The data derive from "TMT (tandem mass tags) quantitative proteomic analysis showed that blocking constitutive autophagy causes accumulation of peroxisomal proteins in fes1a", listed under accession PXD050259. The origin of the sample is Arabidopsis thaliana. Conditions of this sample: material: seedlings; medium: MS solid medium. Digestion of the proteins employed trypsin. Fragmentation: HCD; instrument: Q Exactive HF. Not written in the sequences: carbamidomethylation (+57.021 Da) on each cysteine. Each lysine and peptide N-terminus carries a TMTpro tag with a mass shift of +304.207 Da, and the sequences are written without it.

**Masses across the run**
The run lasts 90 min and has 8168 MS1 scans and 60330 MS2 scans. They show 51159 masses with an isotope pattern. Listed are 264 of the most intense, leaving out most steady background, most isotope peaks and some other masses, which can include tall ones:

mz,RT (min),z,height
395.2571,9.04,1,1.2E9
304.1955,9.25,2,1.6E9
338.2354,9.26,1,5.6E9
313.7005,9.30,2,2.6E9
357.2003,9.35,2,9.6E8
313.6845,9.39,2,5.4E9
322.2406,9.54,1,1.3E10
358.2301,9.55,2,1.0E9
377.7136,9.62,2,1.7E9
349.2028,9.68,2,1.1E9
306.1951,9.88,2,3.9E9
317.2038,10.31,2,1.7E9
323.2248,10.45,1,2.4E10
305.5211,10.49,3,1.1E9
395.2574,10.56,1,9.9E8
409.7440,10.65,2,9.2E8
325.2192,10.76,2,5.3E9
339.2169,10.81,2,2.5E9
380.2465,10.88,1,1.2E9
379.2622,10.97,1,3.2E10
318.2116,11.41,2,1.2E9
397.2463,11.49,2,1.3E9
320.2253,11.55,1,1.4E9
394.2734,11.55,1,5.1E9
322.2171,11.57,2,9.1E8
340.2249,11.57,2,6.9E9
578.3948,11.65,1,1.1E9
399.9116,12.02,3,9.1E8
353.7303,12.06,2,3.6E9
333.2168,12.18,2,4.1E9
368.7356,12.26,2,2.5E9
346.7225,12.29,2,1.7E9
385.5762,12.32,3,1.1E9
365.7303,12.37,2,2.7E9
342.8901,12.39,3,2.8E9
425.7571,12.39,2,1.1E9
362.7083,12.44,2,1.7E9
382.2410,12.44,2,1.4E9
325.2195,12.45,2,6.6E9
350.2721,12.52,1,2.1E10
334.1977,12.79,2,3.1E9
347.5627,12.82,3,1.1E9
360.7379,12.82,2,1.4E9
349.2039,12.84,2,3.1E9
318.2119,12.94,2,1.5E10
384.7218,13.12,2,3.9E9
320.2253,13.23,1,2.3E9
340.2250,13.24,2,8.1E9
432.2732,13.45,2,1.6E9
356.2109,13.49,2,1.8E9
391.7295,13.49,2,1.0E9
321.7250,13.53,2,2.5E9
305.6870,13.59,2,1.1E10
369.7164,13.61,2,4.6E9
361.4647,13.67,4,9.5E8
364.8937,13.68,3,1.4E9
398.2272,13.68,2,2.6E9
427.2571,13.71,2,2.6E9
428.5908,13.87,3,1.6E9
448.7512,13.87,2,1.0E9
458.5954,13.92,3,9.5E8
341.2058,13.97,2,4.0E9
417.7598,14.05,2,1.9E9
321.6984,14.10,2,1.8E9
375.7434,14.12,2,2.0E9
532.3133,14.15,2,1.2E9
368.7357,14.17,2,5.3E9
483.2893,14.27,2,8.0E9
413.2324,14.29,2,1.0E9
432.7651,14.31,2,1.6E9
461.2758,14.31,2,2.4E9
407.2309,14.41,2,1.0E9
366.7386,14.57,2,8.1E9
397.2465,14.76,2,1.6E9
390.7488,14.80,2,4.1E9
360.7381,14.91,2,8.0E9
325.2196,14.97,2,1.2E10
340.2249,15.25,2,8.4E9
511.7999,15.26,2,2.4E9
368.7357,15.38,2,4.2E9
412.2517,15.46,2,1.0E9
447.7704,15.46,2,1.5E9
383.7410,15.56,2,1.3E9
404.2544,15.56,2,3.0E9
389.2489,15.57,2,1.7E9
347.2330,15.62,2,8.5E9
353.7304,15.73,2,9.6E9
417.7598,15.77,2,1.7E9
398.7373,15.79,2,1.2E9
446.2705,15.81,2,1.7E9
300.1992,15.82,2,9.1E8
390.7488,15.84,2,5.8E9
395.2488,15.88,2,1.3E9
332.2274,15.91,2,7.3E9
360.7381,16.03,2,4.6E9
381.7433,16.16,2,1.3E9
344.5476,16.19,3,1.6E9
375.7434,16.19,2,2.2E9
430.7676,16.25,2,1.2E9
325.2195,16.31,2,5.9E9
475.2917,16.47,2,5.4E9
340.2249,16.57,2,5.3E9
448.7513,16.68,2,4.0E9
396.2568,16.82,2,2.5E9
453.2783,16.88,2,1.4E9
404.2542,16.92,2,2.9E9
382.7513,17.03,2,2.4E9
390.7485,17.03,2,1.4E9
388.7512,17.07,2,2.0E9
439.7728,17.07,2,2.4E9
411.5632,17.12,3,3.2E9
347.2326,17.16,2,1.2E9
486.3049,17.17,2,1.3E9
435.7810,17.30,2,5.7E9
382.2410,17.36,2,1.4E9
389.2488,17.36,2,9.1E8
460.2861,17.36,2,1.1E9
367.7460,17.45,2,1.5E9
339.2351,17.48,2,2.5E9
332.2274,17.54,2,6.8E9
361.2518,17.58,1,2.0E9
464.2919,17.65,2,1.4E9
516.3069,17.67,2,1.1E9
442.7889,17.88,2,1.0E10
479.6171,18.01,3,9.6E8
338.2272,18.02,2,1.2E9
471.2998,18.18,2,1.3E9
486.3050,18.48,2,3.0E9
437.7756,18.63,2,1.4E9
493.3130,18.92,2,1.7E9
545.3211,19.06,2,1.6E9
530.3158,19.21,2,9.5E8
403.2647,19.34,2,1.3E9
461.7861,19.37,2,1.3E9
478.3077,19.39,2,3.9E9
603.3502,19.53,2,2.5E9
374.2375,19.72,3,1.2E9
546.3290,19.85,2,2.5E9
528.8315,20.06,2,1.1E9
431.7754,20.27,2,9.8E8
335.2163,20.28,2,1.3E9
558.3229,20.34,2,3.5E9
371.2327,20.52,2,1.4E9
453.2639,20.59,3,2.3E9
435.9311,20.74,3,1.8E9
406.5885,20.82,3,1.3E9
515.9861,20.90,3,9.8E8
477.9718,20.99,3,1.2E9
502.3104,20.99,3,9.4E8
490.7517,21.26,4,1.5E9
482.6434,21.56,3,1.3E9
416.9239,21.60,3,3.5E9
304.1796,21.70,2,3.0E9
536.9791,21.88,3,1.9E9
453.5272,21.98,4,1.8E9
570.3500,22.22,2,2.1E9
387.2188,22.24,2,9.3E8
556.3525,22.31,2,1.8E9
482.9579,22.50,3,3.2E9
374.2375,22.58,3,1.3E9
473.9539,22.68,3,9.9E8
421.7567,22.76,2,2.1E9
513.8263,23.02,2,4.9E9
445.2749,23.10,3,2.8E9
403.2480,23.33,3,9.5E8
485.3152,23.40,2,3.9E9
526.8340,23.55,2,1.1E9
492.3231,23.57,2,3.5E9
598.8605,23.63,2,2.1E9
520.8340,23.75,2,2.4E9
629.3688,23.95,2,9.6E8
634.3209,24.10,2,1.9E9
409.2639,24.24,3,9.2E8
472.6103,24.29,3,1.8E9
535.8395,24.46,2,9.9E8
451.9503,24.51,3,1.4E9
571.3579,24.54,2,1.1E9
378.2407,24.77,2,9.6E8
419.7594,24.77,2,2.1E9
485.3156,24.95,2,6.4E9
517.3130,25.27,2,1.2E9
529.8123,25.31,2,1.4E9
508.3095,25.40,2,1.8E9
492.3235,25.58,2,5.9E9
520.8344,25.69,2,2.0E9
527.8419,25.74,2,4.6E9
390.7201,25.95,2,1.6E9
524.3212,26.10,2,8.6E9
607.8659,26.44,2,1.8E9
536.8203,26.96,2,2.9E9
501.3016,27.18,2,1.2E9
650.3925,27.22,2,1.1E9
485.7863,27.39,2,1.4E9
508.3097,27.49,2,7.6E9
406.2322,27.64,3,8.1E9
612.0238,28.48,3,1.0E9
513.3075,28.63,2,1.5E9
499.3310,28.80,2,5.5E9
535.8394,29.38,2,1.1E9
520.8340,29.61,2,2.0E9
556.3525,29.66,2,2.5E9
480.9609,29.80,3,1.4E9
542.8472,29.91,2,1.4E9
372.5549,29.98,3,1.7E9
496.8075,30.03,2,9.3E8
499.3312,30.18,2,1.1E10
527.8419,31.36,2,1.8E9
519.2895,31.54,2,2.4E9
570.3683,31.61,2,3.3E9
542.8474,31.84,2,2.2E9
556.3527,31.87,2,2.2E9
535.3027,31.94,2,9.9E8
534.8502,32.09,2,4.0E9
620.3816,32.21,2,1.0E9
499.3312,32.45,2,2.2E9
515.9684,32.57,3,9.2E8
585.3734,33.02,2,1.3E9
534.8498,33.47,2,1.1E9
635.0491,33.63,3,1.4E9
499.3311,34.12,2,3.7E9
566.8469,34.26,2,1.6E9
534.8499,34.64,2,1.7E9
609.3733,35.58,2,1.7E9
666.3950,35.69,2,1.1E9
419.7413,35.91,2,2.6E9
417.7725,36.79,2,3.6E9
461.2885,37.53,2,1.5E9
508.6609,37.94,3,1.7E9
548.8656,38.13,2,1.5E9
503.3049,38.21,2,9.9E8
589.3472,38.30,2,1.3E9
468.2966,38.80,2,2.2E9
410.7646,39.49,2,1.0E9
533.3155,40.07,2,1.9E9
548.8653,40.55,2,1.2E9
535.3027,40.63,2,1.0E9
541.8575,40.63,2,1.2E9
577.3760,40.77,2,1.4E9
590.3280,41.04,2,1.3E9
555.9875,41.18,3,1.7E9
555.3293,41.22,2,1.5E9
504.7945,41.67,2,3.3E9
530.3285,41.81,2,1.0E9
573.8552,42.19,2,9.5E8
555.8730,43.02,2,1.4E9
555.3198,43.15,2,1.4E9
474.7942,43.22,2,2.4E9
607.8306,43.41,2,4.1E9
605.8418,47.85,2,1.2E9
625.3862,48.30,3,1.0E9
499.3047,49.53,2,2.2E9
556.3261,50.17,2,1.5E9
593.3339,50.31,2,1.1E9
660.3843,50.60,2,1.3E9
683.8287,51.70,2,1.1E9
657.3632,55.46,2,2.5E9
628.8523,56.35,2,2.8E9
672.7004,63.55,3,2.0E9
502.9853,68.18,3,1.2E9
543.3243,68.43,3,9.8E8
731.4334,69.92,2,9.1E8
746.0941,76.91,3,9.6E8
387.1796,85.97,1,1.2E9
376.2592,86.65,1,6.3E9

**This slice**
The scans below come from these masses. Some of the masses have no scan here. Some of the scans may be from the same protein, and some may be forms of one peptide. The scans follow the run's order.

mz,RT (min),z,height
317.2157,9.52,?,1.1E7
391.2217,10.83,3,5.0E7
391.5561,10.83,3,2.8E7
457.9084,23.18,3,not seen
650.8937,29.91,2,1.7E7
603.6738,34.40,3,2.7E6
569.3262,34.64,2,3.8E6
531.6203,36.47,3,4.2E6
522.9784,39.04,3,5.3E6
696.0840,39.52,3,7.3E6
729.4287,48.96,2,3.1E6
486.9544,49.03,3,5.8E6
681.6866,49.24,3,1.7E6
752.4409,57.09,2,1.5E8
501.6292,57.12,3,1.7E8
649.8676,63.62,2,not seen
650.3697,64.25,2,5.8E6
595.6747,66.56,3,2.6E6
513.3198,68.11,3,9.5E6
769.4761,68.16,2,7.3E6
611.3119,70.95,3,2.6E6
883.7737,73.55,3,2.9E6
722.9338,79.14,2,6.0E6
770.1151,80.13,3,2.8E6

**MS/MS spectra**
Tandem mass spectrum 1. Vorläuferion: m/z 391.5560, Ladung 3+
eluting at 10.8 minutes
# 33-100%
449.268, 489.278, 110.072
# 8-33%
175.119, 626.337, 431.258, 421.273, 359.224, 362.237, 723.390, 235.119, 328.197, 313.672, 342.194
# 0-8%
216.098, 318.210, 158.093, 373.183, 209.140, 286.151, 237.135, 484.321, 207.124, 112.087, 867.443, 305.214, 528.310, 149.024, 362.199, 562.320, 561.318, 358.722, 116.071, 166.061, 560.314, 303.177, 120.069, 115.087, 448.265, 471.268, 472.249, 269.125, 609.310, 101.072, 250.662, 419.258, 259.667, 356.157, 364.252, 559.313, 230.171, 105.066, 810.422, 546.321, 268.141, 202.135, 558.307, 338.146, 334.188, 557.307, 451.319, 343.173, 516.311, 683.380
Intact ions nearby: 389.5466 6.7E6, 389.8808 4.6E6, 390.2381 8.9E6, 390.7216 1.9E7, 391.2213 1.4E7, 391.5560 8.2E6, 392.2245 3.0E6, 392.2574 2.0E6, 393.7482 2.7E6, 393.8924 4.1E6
Candidate: GSPHVSQR at M+1 (confidence 0.99)
Source protein: Elongation factor-like 1 (At3g22980, A0A654F9U8)
Assigned peaks: b2 = 449.268 | y4 = 489.278 | imm(H) = 110.072 | y1 = 175.119 | y5 = 626.337 | b2-H2O = 431.258 | a2 = 421.273 | b1 = 362.237 | y6 = 723.390 | internal-PH = 235.119 | y5++ = 313.672 | b4++ = 342.194 | internal-SQ = 216.098 | y1-NH3 = 158.093 | y3-NH3 = 373.183 | internal-HV-CO = 209.140 | y2-NH3 = 286.151 | internal-HV = 237.135 | internal-PH-CO = 207.124 | imm(R-NH3) = 112.087 | intact tag = 305.214 | b3-H2O = 528.310 | y6++ = 362.199 | y2 = 303.177 | y4-H2O = 471.268 | y4-NH3 = 472.249 | y5-NH3 = 609.310 | imm(Q) = 101.072 | y7 = 810.422 | b3 = 546.321 | internal-PHV = 334.188 | b4 = 683.380

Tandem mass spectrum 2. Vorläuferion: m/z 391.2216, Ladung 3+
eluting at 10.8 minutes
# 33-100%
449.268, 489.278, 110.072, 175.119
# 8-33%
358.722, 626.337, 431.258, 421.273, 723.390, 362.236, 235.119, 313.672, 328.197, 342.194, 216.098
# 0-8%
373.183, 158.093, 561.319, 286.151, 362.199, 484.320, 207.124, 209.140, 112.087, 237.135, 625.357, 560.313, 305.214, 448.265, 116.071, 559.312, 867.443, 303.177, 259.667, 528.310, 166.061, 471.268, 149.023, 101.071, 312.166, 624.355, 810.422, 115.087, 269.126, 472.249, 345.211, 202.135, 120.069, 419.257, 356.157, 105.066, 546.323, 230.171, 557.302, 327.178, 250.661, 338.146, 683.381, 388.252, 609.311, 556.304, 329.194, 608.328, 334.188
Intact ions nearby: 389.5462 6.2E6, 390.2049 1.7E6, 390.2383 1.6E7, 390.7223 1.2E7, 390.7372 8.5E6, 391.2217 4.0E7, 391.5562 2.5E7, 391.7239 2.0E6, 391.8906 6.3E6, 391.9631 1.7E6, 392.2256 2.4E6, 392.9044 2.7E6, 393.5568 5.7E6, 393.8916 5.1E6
Candidate: GSPHVSQR (confidence 0.99)
Source protein: Elongation factor-like 1 (At3g22980, A0A654F9U8)
Assigned peaks: b2 = 449.268 | y4 = 489.278 | imm(H) = 110.072 | y1 = 175.119 | y5 = 626.337 | b2-H2O = 431.258 | a2 = 421.273 | y6 = 723.390 | b1 = 362.236 | internal-PH = 235.119 | y5++ = 313.672 | b4++ = 342.194 | internal-SQ = 216.098 | y3-NH3 = 373.183 | y1-NH3 = 158.093 | y2-NH3 = 286.151 | y6++ = 362.199 | internal-PH-CO = 207.124 | internal-HV-CO = 209.140 | imm(R-NH3) = 112.087 | internal-HV = 237.135 | intact tag = 305.214 | y2 = 303.177 | b3-H2O = 528.310 | y4-H2O = 471.268 | imm(Q) = 101.071 | y7 = 810.422 | y4-NH3 = 472.249 | b3 = 546.323 | b4 = 683.381 | y5-NH3 = 609.311 | y5-H2O = 608.328 | internal-PHV = 334.188

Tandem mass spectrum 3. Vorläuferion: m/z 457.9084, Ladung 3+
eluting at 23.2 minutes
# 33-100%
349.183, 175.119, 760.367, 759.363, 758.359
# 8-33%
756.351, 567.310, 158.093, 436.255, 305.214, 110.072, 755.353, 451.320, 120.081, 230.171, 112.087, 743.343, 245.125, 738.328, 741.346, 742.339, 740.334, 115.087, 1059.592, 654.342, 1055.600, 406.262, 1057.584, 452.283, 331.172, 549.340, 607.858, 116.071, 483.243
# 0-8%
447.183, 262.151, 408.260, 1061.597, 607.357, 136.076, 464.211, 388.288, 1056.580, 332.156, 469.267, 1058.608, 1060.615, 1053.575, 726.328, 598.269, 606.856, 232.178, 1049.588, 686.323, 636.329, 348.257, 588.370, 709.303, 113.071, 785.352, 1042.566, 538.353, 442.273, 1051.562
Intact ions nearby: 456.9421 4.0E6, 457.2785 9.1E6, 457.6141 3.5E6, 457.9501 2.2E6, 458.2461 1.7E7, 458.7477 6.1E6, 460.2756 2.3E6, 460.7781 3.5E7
Candidate: MIPQDGNHR (confidence 0.90)
Source protein: Elongation factor-like 1 (At3g22980, A0A654F9U8)
Assigned peaks: y1 = 175.119 | y1-NH3 = 158.093 | b1 = 436.255 | intact tag = 305.214 | imm(H) = 110.072 | imm(R-NH3) = 112.087 | b2 = 549.340 | y4 = 483.243 | a1 = 408.260 | y6 = 726.328 | y5 = 598.269 | y6-NH3 = 709.303

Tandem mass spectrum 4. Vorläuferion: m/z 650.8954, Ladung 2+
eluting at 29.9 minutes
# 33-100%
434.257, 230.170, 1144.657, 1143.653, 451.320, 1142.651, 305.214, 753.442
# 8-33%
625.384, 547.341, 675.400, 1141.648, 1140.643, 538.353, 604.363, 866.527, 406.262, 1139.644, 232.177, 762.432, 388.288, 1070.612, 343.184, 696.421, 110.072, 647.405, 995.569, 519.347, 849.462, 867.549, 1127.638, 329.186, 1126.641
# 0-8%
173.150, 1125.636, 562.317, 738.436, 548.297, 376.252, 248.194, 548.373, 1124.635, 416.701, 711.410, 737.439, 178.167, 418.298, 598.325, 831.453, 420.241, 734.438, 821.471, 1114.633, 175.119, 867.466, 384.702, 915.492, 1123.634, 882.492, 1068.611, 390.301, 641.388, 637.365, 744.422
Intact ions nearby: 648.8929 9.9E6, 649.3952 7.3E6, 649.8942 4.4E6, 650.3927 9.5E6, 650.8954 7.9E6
Candidate: EIGASSK at M+1 (confidence 0.99)
Source protein: Hypersensitive-induced response protein 1 (HIR1, Q9FM19) (or a close relative)
Assigned peaks: b1 = 434.257 | y1 = 451.320 | intact tag = 305.214 | y5 = 753.442 | y3 = 625.384 | b2 = 547.341 | b4 = 675.400 | y2 = 538.353 | b3 = 604.363 | y6 = 866.527 | a1 = 406.262 | b5 = 762.432 | y4 = 696.421 | a4 = 647.405 | a2 = 519.347 | b6 = 849.462 | b6-H2O = 831.453 | a5 = 734.438 | a6 = 821.471 | prec-H2O++ = 641.388 | b5-H2O = 744.422

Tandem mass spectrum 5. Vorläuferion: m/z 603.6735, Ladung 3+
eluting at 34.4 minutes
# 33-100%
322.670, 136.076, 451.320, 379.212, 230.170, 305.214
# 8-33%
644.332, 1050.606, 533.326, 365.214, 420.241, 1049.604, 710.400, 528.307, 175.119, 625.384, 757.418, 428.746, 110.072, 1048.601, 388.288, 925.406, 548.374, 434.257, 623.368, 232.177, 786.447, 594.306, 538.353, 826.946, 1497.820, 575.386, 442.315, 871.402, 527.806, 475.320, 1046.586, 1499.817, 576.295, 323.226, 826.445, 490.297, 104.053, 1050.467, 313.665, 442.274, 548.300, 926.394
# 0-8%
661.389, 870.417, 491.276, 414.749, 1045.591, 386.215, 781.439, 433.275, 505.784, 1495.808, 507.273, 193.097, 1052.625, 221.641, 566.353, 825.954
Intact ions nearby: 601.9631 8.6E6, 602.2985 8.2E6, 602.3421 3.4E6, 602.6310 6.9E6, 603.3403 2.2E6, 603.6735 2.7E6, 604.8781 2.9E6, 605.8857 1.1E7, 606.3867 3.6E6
Candidate: HSDLVATASGDK (confidence 0.99)
Source protein: THO complex subunit 3 (THO3, Q9FKT5)
Assigned peaks: b3++ = 322.670 | y1 = 451.320 | b4++ = 379.212 | intact tag = 305.214 | b3 = 644.332 | y4 = 710.400 | b4 = 757.418 | b5++ = 428.746 | imm(H) = 110.072 | y3 = 623.368 | b3-H2O++ = 313.665 | b1 = 442.274 | y5 = 781.439 | b7-H2O++ = 505.784 | b1++ = 221.641

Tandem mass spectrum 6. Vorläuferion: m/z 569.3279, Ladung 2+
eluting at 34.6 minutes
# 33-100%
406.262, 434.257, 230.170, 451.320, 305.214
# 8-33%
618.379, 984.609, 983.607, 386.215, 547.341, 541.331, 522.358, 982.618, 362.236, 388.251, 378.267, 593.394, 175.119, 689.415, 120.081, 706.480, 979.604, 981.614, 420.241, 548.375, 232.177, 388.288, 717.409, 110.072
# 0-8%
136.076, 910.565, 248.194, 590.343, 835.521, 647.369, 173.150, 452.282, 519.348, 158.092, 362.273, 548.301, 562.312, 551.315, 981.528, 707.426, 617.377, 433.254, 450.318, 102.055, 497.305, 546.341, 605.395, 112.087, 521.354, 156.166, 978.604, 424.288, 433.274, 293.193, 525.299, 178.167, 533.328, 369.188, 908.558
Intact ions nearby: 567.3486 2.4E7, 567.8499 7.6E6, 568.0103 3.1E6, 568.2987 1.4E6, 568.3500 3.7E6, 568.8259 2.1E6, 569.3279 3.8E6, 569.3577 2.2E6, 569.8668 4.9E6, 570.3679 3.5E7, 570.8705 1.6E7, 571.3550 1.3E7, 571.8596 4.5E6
Candidate: unidentified

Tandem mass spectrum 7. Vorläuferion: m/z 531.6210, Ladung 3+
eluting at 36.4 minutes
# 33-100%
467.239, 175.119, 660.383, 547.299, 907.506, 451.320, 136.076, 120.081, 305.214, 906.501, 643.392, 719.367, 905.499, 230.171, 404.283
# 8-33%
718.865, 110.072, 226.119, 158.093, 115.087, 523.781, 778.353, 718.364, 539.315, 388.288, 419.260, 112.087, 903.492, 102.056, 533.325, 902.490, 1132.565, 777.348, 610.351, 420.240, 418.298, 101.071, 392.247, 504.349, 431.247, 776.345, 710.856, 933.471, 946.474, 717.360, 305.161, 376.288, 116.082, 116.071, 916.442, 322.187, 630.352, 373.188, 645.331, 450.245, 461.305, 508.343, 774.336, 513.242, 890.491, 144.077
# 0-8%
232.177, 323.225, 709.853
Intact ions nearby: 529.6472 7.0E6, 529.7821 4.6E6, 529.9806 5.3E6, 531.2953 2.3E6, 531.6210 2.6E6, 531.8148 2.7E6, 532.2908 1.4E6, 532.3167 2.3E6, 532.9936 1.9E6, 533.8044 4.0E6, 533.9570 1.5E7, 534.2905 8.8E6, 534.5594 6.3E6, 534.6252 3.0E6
Candidate: RGEGNDLPQFR (confidence 0.99)
Source protein: Serine/threonine-protein kinase BSK7 (BSK7, F4I3M3)
Assigned peaks: b6++ = 467.239 | y1 = 175.119 | y5 = 660.383 | y4 = 547.299 | imm(F) = 120.081 | intact tag = 305.214 | y1-NH3 = 158.093 | b7++ = 523.781 | imm(R-NH3) = 112.087 | imm(E) = 102.056 | imm(Q) = 101.071 | b6 = 933.471 | y8 = 946.474 | y2-NH3 = 305.161 | b6-NH3 = 916.442 | y2 = 322.187 | b3-NH3 = 630.352 | internal-PQF = 373.188 | y3 = 450.245

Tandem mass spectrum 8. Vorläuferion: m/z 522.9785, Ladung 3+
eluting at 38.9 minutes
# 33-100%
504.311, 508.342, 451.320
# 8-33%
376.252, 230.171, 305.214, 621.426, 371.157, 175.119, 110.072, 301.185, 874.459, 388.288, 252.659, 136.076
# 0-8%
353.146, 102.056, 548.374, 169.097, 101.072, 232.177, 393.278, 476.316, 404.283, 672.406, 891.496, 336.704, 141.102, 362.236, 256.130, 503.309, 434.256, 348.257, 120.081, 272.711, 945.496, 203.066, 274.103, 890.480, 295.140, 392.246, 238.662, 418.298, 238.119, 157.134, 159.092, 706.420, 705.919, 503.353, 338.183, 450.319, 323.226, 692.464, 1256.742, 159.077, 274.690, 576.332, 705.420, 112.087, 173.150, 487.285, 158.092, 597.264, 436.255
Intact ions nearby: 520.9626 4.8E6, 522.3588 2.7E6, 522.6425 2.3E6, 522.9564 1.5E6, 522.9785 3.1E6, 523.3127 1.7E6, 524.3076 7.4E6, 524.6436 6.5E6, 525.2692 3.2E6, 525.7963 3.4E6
Candidate: AQPASDALGK at M+1 (confidence 0.99)
Source protein: Gamma-soluble NSF attachment protein (GSNAP, Q9SPE5)
Assigned peaks: b2 = 504.311 | y2 = 508.342 | y1 = 451.320 | b1 = 376.252 | intact tag = 305.214 | y3 = 621.426 | internal-PASD = 371.157 | b6 = 874.459 | internal-PA = 169.097 | imm(Q) = 101.072 | a2 = 476.316 | b4 = 672.406 | internal-PA-CO = 141.102 | internal-PAS = 256.130 | a1 = 348.257 | b7 = 945.496 | internal-SD = 203.066 | internal-ASD = 274.103 | internal-PAS-H2O = 238.119 | y4 = 692.464 | internal-AS = 159.077 | b2-NH3 = 487.285

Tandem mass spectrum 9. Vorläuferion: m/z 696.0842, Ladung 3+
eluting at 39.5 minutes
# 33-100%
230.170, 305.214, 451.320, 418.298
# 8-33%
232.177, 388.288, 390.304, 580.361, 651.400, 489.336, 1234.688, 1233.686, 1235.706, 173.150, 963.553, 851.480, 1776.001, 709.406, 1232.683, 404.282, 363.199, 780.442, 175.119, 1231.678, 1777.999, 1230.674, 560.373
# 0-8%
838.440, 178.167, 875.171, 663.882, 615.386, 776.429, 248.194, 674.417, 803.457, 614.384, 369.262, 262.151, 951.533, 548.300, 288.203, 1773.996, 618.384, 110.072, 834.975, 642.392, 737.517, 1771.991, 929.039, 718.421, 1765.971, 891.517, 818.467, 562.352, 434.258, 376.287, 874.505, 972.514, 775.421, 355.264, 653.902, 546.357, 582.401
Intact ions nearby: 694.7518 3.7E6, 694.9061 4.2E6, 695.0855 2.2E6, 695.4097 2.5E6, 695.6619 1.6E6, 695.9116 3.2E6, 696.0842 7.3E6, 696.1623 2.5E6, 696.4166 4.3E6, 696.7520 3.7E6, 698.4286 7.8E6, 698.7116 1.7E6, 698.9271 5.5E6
Candidate: LAANEKAEAEK (confidence 0.99)
Source protein: Hypersensitive-induced response protein 1 (HIR1, Q9FM19)
Assigned peaks: intact tag = 305.214 | y1 = 451.320 | b1 = 418.298 | a1 = 390.304 | y2 = 580.361 | y3 = 651.400 | b2 = 489.336 | y5 = 851.480 | y4 = 780.442 | b3 = 560.373 | b4 = 674.417 | b5 = 803.457 | b6++ = 618.384 | y10++ = 834.975 | y6++ = 642.392 | b8++ = 718.421 | b10++ = 818.467 | y2-H2O = 562.352 | b7++ = 653.902

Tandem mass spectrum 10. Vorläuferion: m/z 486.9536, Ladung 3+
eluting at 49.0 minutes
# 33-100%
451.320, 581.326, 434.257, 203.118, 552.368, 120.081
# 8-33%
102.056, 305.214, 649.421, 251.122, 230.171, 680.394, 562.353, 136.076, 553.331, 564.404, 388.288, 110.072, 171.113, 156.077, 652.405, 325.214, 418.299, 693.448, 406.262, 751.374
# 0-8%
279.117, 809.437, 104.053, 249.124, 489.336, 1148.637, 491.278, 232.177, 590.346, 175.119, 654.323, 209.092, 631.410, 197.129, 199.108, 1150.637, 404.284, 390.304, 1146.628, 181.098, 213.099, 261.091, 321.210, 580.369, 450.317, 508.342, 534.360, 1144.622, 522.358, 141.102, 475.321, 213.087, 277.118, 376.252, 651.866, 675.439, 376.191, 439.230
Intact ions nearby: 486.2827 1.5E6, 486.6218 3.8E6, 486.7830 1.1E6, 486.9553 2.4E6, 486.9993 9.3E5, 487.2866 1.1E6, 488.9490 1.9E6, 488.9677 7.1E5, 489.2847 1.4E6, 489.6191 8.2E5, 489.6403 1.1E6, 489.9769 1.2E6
Candidate: EFVEPTK at M+1 (confidence 0.99)
Source protein: Protein argonaute 4 (AGO4, Q9ZVD5)
Assigned peaks: y1 = 451.320 | b2 = 581.326 | b1 = 434.257 | y2 = 552.368 | imm(F) = 120.081 | imm(E) = 102.056 | intact tag = 305.214 | y3 = 649.421 | b3 = 680.394 | a2 = 553.331 | internal-PT-CO = 171.113 | a3 = 652.405 | y3++ = 325.214 | a1 = 406.262 | b4 = 809.437 | y3-H2O = 631.410 | internal-PT = 199.108 | internal-PT-H2O = 181.098 | y2-H2O = 534.360

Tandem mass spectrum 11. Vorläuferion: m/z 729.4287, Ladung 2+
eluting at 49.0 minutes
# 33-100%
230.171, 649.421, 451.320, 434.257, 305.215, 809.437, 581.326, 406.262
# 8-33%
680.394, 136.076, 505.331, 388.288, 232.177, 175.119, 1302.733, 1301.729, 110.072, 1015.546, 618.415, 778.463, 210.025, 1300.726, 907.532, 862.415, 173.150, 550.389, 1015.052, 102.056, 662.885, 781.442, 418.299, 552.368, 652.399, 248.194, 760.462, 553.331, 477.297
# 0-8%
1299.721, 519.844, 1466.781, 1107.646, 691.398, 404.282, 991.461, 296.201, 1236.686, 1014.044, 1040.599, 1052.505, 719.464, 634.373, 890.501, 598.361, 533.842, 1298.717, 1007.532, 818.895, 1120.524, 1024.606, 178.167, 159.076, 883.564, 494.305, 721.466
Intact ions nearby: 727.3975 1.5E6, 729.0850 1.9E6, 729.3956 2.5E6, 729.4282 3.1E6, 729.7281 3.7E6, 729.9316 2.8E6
Candidate: EFVEPTK (confidence 0.99)
Source protein: Protein argonaute 4 (AGO4, Q9ZVD5)
Assigned peaks: y3 = 649.421 | y1 = 451.320 | b1 = 434.257 | intact tag = 305.215 | b4 = 809.437 | b2 = 581.326 | a1 = 406.262 | b3 = 680.394 | y4 = 778.463 | imm(E) = 102.056 | a4 = 781.442 | y2 = 552.368 | a3 = 652.399 | a2 = 553.331 | b6 = 1007.532 | y6 = 1024.606

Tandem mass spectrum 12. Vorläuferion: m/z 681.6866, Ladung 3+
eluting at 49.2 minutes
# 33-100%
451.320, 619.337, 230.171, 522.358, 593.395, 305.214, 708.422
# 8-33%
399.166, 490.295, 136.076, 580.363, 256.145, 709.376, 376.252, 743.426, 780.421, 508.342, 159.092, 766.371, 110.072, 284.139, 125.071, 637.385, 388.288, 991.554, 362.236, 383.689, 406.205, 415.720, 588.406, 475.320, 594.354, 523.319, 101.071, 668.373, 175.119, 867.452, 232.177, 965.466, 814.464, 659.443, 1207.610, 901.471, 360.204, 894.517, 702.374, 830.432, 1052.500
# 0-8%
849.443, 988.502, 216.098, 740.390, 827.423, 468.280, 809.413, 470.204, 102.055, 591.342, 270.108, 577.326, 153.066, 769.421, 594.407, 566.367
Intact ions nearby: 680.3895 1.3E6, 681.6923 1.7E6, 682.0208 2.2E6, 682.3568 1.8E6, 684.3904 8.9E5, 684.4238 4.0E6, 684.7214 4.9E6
Candidate: GQEM[+15.9949]QASPWDAAK (confidence 0.99)
Source protein: Gamma-soluble NSF attachment protein (GSNAP, Q9SPE5)
Assigned peaks: y1 = 451.320 | b3 = 619.337 | y2 = 522.358 | y3 = 593.395 | intact tag = 305.214 | y4 = 708.422 | internal-PWD = 399.166 | b2 = 490.295 | imm(W) = 159.092 | b4 = 766.371 | y6 = 991.554 | b1 = 362.236 | imm(Q) = 101.071 | b6 = 965.466 | b6-CH4SO = 901.471 | b4-CH4SO = 702.374 | b5-CH4SO = 830.432 | b7 = 1052.500 | b7-CH4SO = 988.502 | internal-PWDA = 470.204 | imm(E) = 102.055 | a3 = 591.342
Likely co-fragmented peptide: AFADASM[+15.9949]NTAYEK, 3+, precursor 681.68. Ions: b2 = 523.319 | y2 = 580.363 | b3 = 594.354 | y3 = 743.426 | b5 = 780.421 | y4 = 814.464 | b6 = 867.452

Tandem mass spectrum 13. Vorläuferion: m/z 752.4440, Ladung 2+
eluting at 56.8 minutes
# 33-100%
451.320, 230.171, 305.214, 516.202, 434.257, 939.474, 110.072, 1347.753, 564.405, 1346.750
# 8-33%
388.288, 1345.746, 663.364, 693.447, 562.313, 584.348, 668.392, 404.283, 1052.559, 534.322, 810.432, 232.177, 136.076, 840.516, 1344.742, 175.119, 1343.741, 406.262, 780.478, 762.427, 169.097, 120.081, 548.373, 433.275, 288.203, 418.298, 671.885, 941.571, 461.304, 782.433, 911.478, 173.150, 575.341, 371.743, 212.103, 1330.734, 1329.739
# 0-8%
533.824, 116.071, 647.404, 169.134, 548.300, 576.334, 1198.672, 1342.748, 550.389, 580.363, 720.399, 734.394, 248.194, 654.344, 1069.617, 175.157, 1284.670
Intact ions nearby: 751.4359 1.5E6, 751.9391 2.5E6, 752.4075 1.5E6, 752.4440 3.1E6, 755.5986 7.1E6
Candidate: EQTFELK at M+1 (confidence 0.99)
Source protein: Protein argonaute 4 (AGO4, Q9ZVD5)
Assigned peaks: y1 = 451.320 | intact tag = 305.214 | b1 = 434.257 | b5 = 939.474 | y2 = 564.405 | b3 = 663.364 | y3 = 693.447 | b2 = 562.313 | b6 = 1052.559 | a2 = 534.322 | b4 = 810.432 | y4 = 840.516 | a1 = 406.262 | imm(F) = 120.081 | y5 = 941.571 | a4 = 782.433 | a5 = 911.478 | y6 = 1069.617

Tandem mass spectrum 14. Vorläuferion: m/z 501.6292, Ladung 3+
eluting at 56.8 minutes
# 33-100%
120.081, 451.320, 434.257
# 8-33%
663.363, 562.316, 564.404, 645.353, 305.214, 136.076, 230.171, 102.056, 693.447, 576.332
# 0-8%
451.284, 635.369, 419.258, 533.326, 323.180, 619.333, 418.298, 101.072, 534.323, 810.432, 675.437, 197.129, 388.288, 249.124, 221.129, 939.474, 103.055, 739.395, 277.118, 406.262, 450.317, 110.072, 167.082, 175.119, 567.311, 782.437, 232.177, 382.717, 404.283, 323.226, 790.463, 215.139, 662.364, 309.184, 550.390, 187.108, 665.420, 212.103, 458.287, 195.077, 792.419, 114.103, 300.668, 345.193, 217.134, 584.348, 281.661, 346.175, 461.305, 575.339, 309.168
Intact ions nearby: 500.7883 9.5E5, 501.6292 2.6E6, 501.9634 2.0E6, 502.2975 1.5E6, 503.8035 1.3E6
Candidate: EQTFELK (confidence 0.99)
Source protein: Protein argonaute 4 (AGO4, Q9ZVD5)
Assigned peaks: imm(F) = 120.081 | y1 = 451.320 | b1 = 434.257 | b3 = 663.363 | b2 = 562.316 | y2 = 564.404 | b3-H2O = 645.353 | intact tag = 305.214 | imm(E) = 102.056 | y3 = 693.447 | a3 = 635.369 | imm(Q) = 101.072 | a2 = 534.323 | b4 = 810.432 | y3-H2O = 675.437 | internal-TF = 249.124 | internal-TF-CO = 221.129 | b5 = 939.474 | internal-FE = 277.118 | a1 = 406.262 | a4 = 782.437 | b4-H2O = 792.419

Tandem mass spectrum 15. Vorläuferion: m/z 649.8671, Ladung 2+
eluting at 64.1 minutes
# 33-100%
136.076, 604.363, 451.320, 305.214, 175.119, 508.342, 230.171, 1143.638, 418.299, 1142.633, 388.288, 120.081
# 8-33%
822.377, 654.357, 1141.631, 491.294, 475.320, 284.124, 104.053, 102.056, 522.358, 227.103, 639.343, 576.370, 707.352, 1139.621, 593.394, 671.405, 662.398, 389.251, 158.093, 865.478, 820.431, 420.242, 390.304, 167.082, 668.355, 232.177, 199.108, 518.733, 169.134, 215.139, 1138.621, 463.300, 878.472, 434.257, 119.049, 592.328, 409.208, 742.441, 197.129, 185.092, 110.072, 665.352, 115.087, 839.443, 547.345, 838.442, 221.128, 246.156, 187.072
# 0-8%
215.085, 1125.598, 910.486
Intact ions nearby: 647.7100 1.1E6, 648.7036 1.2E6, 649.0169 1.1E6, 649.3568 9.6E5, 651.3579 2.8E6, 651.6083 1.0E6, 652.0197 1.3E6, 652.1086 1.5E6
Candidate: EFSIETLR (confidence 0.85); or EFSIETIR (confidence 0.05)
Source protein: Serine/threonine-protein kinase BSK7 (BSK7, F4I3M3) (or a close relative)
Assigned peaks (top candidate): intact tag = 305.214 | y1 = 175.119 | imm(F) = 120.081 | imm(E) = 102.056 | y3 = 389.251 | y1-NH3 = 158.093 | y7 = 865.478 | b3 = 668.355 | b1 = 434.257 | b5 = 910.486

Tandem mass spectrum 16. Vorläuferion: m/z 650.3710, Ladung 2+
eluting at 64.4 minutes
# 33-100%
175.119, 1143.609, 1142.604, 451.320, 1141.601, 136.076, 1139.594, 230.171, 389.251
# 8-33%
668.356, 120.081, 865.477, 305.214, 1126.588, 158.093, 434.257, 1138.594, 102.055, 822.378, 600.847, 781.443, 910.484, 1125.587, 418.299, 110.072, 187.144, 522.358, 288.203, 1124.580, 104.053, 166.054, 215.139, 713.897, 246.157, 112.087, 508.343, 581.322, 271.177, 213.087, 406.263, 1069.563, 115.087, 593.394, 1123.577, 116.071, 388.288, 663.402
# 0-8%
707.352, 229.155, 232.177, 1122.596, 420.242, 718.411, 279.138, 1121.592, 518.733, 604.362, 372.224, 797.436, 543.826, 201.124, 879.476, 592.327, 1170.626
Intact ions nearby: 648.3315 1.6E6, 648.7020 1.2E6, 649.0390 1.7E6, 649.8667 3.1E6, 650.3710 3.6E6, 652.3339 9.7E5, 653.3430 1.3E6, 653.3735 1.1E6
Candidate: EFSIETLR at M+1 (confidence 0.50); or EFSIETIR at M+1 (confidence 0.50)
Source protein: Serine/threonine-protein kinase BSK7 (BSK7, F4I3M3) (or a close relative)
Assigned peaks (top candidate): y1 = 175.119 | y3 = 389.251 | b3 = 668.356 | imm(F) = 120.081 | y7 = 865.477 | intact tag = 305.214 | y1-NH3 = 158.093 | b1 = 434.257 | imm(E) = 102.055 | b4 = 781.443 | b5 = 910.484 | y2 = 288.203 | imm(R-NH3) = 112.087 | b2 = 581.322 | y2-NH3 = 271.177 | a1 = 406.263 | y6 = 718.411 | y3-NH3 = 372.224

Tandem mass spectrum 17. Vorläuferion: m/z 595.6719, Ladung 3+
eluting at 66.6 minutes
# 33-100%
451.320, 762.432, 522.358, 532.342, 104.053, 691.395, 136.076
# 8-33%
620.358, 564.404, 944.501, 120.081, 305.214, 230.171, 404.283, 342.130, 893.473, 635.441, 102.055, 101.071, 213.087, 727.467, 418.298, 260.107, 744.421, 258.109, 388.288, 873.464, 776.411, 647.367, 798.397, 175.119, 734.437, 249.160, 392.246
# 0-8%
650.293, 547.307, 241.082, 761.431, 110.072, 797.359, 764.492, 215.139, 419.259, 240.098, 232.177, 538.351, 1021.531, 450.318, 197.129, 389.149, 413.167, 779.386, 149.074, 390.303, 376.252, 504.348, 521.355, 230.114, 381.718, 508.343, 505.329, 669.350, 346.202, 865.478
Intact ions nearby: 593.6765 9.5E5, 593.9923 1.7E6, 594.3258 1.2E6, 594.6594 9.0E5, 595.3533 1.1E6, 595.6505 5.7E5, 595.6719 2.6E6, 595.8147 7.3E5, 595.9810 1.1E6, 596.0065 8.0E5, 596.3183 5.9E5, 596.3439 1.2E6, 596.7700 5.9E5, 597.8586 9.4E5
Candidate: LSDAAMQEIAK (confidence 0.99)
Source protein: Serine/threonine protein phosphatase 2A 59 kDa regulatory subunit B' gamma isoform (B'GAMMA, Q8RW96)
Assigned peaks: y1 = 451.320 | b5 = 762.432 | y2 = 522.358 | imm(M) = 104.053 | b4 = 691.395 | b3 = 620.358 | intact tag = 305.214 | b6 = 893.473 | y3 = 635.441 | imm(E) = 102.055 | imm(Q) = 101.071 | b1 = 418.298 | internal-MQ = 260.107 | b5-H2O = 744.421 | internal-QE = 258.109 | a5 = 734.437 | internal-QE-H2O = 240.098 | b7 = 1021.531 | internal-MQE = 389.149 | a1 = 390.303 | y2-H2O = 504.348 | internal-QE-CO = 230.114 | b2 = 505.329 | a6 = 865.478

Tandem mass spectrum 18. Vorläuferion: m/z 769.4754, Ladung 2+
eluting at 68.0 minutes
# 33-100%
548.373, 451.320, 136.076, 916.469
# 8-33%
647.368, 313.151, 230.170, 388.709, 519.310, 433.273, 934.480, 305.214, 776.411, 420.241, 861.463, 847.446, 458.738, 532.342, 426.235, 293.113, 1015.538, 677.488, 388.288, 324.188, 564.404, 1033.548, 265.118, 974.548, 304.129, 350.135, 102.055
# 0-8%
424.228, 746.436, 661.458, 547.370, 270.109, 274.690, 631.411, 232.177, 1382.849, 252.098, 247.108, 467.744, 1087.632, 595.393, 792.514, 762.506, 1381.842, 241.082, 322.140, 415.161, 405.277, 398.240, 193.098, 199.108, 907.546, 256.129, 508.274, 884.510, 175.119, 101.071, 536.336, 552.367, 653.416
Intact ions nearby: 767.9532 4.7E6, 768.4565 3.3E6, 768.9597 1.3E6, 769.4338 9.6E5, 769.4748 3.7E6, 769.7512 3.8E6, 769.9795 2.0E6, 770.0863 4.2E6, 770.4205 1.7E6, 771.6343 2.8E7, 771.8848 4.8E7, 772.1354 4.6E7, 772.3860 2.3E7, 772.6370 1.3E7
Candidate: QVVDDLIK (confidence 0.99)
Source protein: Protein argonaute 4 (AGO4, Q9ZVD5)
Assigned peaks: y1 = 451.320 | b1 = 433.273 | intact tag = 305.214 | b5 = 861.463 | b2 = 532.342 | y3 = 677.488 | y2 = 564.404 | b6 = 974.548 | b4 = 746.436 | b3 = 631.411 | b7 = 1087.632 | y4 = 792.514 | a1 = 405.277 | y5 = 907.546 | imm(Q) = 101.071
Likely co-fragmented peptide: DVQEASVYEGYTLPK, 3+, precursor 769.75. Ions: b2 = 519.310 | y2 = 548.373 | b3 = 647.368 | y3 = 661.458 | y4 = 762.506 | b4 = 776.411 | b5 = 847.446 | b6 = 934.480 | b7 = 1033.548

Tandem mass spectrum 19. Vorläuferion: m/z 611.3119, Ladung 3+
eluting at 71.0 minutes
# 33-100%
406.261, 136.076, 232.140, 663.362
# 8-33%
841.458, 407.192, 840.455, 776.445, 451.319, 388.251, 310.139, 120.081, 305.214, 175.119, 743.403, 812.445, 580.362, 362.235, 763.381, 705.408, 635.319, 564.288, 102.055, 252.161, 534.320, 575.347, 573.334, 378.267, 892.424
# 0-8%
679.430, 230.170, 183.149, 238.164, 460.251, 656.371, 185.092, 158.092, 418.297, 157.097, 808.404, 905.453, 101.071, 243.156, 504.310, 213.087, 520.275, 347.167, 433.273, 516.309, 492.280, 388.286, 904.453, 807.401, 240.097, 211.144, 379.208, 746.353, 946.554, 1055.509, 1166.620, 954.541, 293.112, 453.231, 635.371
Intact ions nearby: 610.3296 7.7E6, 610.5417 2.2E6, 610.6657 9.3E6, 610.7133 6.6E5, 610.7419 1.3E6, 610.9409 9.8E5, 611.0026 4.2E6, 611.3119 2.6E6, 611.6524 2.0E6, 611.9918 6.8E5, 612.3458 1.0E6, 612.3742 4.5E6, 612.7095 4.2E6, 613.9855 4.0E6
Candidate: GATELYEQAANGFR at M+1 (confidence 0.90)
Source protein: Gamma-soluble NSF attachment protein (GSNAP, Q9SPE5)
Assigned peaks: imm(Y) = 136.076 | b4 = 663.362 | b5 = 776.445 | imm(F) = 120.081 | intact tag = 305.214 | y1 = 175.119 | b1 = 362.235 | y7 = 763.381 | y6 = 635.319 | y5 = 564.288 | imm(E) = 102.055 | b3 = 534.320 | y8 = 892.424 | y1-NH3 = 158.092 | imm(Q) = 101.071 | b2 = 433.273 | b3-H2O = 516.309 | y3 = 379.208 | y7-NH3 = 746.353 | a4 = 635.371

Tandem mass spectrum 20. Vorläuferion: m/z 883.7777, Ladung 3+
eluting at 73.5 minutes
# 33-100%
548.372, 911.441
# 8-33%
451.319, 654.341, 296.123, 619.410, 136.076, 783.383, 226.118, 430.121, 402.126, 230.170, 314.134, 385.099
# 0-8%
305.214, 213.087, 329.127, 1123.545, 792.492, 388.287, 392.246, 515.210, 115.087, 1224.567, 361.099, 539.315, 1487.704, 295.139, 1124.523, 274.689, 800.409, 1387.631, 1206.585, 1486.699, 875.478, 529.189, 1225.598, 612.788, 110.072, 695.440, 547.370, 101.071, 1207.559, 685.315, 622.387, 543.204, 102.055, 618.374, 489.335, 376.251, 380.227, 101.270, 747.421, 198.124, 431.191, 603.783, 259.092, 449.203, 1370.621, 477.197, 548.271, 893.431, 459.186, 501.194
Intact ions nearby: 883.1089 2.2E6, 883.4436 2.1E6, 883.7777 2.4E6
Candidate: no confident match

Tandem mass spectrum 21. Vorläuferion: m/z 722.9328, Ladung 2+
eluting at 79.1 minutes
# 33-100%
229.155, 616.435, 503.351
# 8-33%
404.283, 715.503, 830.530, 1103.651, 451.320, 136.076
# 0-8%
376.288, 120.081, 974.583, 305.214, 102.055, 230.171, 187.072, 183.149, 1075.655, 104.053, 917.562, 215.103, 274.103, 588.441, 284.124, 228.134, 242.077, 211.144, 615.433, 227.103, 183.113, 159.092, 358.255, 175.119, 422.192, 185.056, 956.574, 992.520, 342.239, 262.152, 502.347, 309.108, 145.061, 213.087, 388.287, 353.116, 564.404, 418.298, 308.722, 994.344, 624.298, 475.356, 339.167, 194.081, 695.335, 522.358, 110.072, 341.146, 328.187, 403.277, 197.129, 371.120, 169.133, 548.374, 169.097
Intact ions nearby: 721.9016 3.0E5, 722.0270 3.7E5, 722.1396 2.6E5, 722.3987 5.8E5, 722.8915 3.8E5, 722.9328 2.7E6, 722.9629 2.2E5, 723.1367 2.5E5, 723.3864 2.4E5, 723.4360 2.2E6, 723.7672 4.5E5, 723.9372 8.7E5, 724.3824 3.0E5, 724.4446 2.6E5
Candidate: VVIVDSGELPL (confidence 0.99)
Source protein: Peptidyl-prolyl cis-trans isomerase CYP20-1 (CYP20-1, Q9SP02)
Assigned peaks: y2 = 229.155 | b3 = 616.435 | b2 = 503.351 | b1 = 404.283 | b4 = 715.503 | b5 = 830.530 | a1 = 376.288 | b7 = 974.583 | intact tag = 305.214 | imm(E) = 102.055 | internal-GE = 187.072 | b6 = 917.562 | internal-VD = 215.103 | internal-SGE = 274.103 | a3 = 588.441 | y2-H2O = 211.144 | b7-H2O = 956.574 | y3 = 342.239 | internal-SG = 145.061 | a2 = 475.356 | internal-IVD = 328.187

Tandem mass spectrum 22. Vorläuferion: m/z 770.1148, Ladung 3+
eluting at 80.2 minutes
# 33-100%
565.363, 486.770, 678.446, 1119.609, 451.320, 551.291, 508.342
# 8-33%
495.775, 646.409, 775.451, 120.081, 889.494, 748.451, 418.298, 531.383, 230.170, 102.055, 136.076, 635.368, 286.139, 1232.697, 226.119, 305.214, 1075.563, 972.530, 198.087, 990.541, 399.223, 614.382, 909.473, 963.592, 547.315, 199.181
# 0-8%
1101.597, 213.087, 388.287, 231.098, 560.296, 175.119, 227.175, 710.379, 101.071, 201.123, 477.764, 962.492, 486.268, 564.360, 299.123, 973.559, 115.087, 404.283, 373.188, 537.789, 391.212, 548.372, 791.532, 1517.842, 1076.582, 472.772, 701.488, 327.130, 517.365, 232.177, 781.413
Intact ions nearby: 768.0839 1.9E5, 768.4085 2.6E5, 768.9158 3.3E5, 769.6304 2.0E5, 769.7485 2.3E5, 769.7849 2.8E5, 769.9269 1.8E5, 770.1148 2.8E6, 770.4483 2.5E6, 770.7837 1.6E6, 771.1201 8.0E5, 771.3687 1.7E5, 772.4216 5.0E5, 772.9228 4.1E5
Candidate: LLDENTELLGDIIGGK (confidence 0.99)
Source protein: Elongation factor-like 1 (At3g22980, A0A654F9U8)
Assigned peaks: y3 = 565.363 | y4 = 678.446 | y1 = 451.320 | y2 = 508.342 | b3 = 646.409 | b4 = 775.451 | b5 = 889.494 | b1 = 418.298 | b2 = 531.383 | imm(E) = 102.055 | internal-LGD = 286.139 | intact tag = 305.214 | b6-H2O = 972.530 | b6 = 990.541 | internal-LLGD = 399.223 | y5 = 791.532

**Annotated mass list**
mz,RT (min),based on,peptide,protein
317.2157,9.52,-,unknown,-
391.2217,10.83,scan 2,GSPHVSQR,Elongation factor-like 1 (A0A654F9U8)
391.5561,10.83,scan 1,GSPHVSQR at M+1,Elongation factor-like 1 (A0A654F9U8)
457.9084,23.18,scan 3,MIPQDGNHR,Elongation factor-like 1 (A0A654F9U8)
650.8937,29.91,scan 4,EIGASSK at M+1,HIR1 (or a close relative)
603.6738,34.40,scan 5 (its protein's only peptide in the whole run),HSDLVATASGDK,THO3 (rests on one peptide)
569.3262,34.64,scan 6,unknown,-
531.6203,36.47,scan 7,RGEGNDLPQFR,BSK7
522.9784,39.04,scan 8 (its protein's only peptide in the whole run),AQPASDALGK at M+1,GSNAP (rests on one peptide)
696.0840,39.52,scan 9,LAANEKAEAEK,HIR1
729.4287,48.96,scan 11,EFVEPTK,AGO4
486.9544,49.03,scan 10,EFVEPTK at M+1,AGO4
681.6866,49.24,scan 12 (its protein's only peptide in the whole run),GQEM[+15.9949]QASPWDAAK,GSNAP (rests on one peptide)
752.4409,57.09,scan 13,EQTFELK at M+1,AGO4
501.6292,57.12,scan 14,EQTFELK,AGO4
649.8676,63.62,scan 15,EFSIETLR,BSK7 (or a close relative)
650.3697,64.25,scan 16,EFSIETLR at M+1 (I or L uncertain),BSK7 (or a close relative)
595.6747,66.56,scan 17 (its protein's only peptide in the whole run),LSDAAMQEIAK,B'GAMMA (rests on one peptide)
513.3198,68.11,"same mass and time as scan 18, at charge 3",QVVDDLIK,AGO4
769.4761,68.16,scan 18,QVVDDLIK,AGO4
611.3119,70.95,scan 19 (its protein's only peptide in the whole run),GATELYEQAANGFR at M+1,GSNAP (rests on one peptide)
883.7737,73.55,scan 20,unknown,-
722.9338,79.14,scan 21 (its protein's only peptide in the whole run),VVIVDSGELPL,CYP20-1 (rests on one peptide)
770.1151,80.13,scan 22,LLDENTELLGDIIGGK,Elongation factor-like 1 (A0A654F9U8)

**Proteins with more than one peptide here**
- Scans 1, 2, 3 and 22: 3 peptides of Elongation factor-like 1 (At3g22980, A0A654F9U8). These scans cover residues 413-421, 664-679 and 768-775 of its 1015 residues.
- Scans 4 and 9: 2 peptides of Hypersensitive-induced response protein 1 (HIR1, Q9FM19). These scans cover residues 172-182 and 248-254 of its 286 residues. 1 of the peptides could also come from a close relative.
- Scans 7, 15 and 16: 2 peptides of Serine/threonine-protein kinase BSK7 (BSK7, F4I3M3). These scans cover residues 32-50 of its 487 residues. 1 of the peptides could also come from a close relative.
- Scans 8, 12 and 19: 3 peptides of Gamma-soluble NSF attachment protein (GSNAP, Q9SPE5). These scans cover residues 29-42, 60-72 and 107-116 of its 291 residues.
- Scans 10, 11, 13, 14 and 18: 3 peptides of Protein argonaute 4 (AGO4, Q9ZVD5). These scans cover residues 344-350, 499-505 and 522-529 of its 924 residues.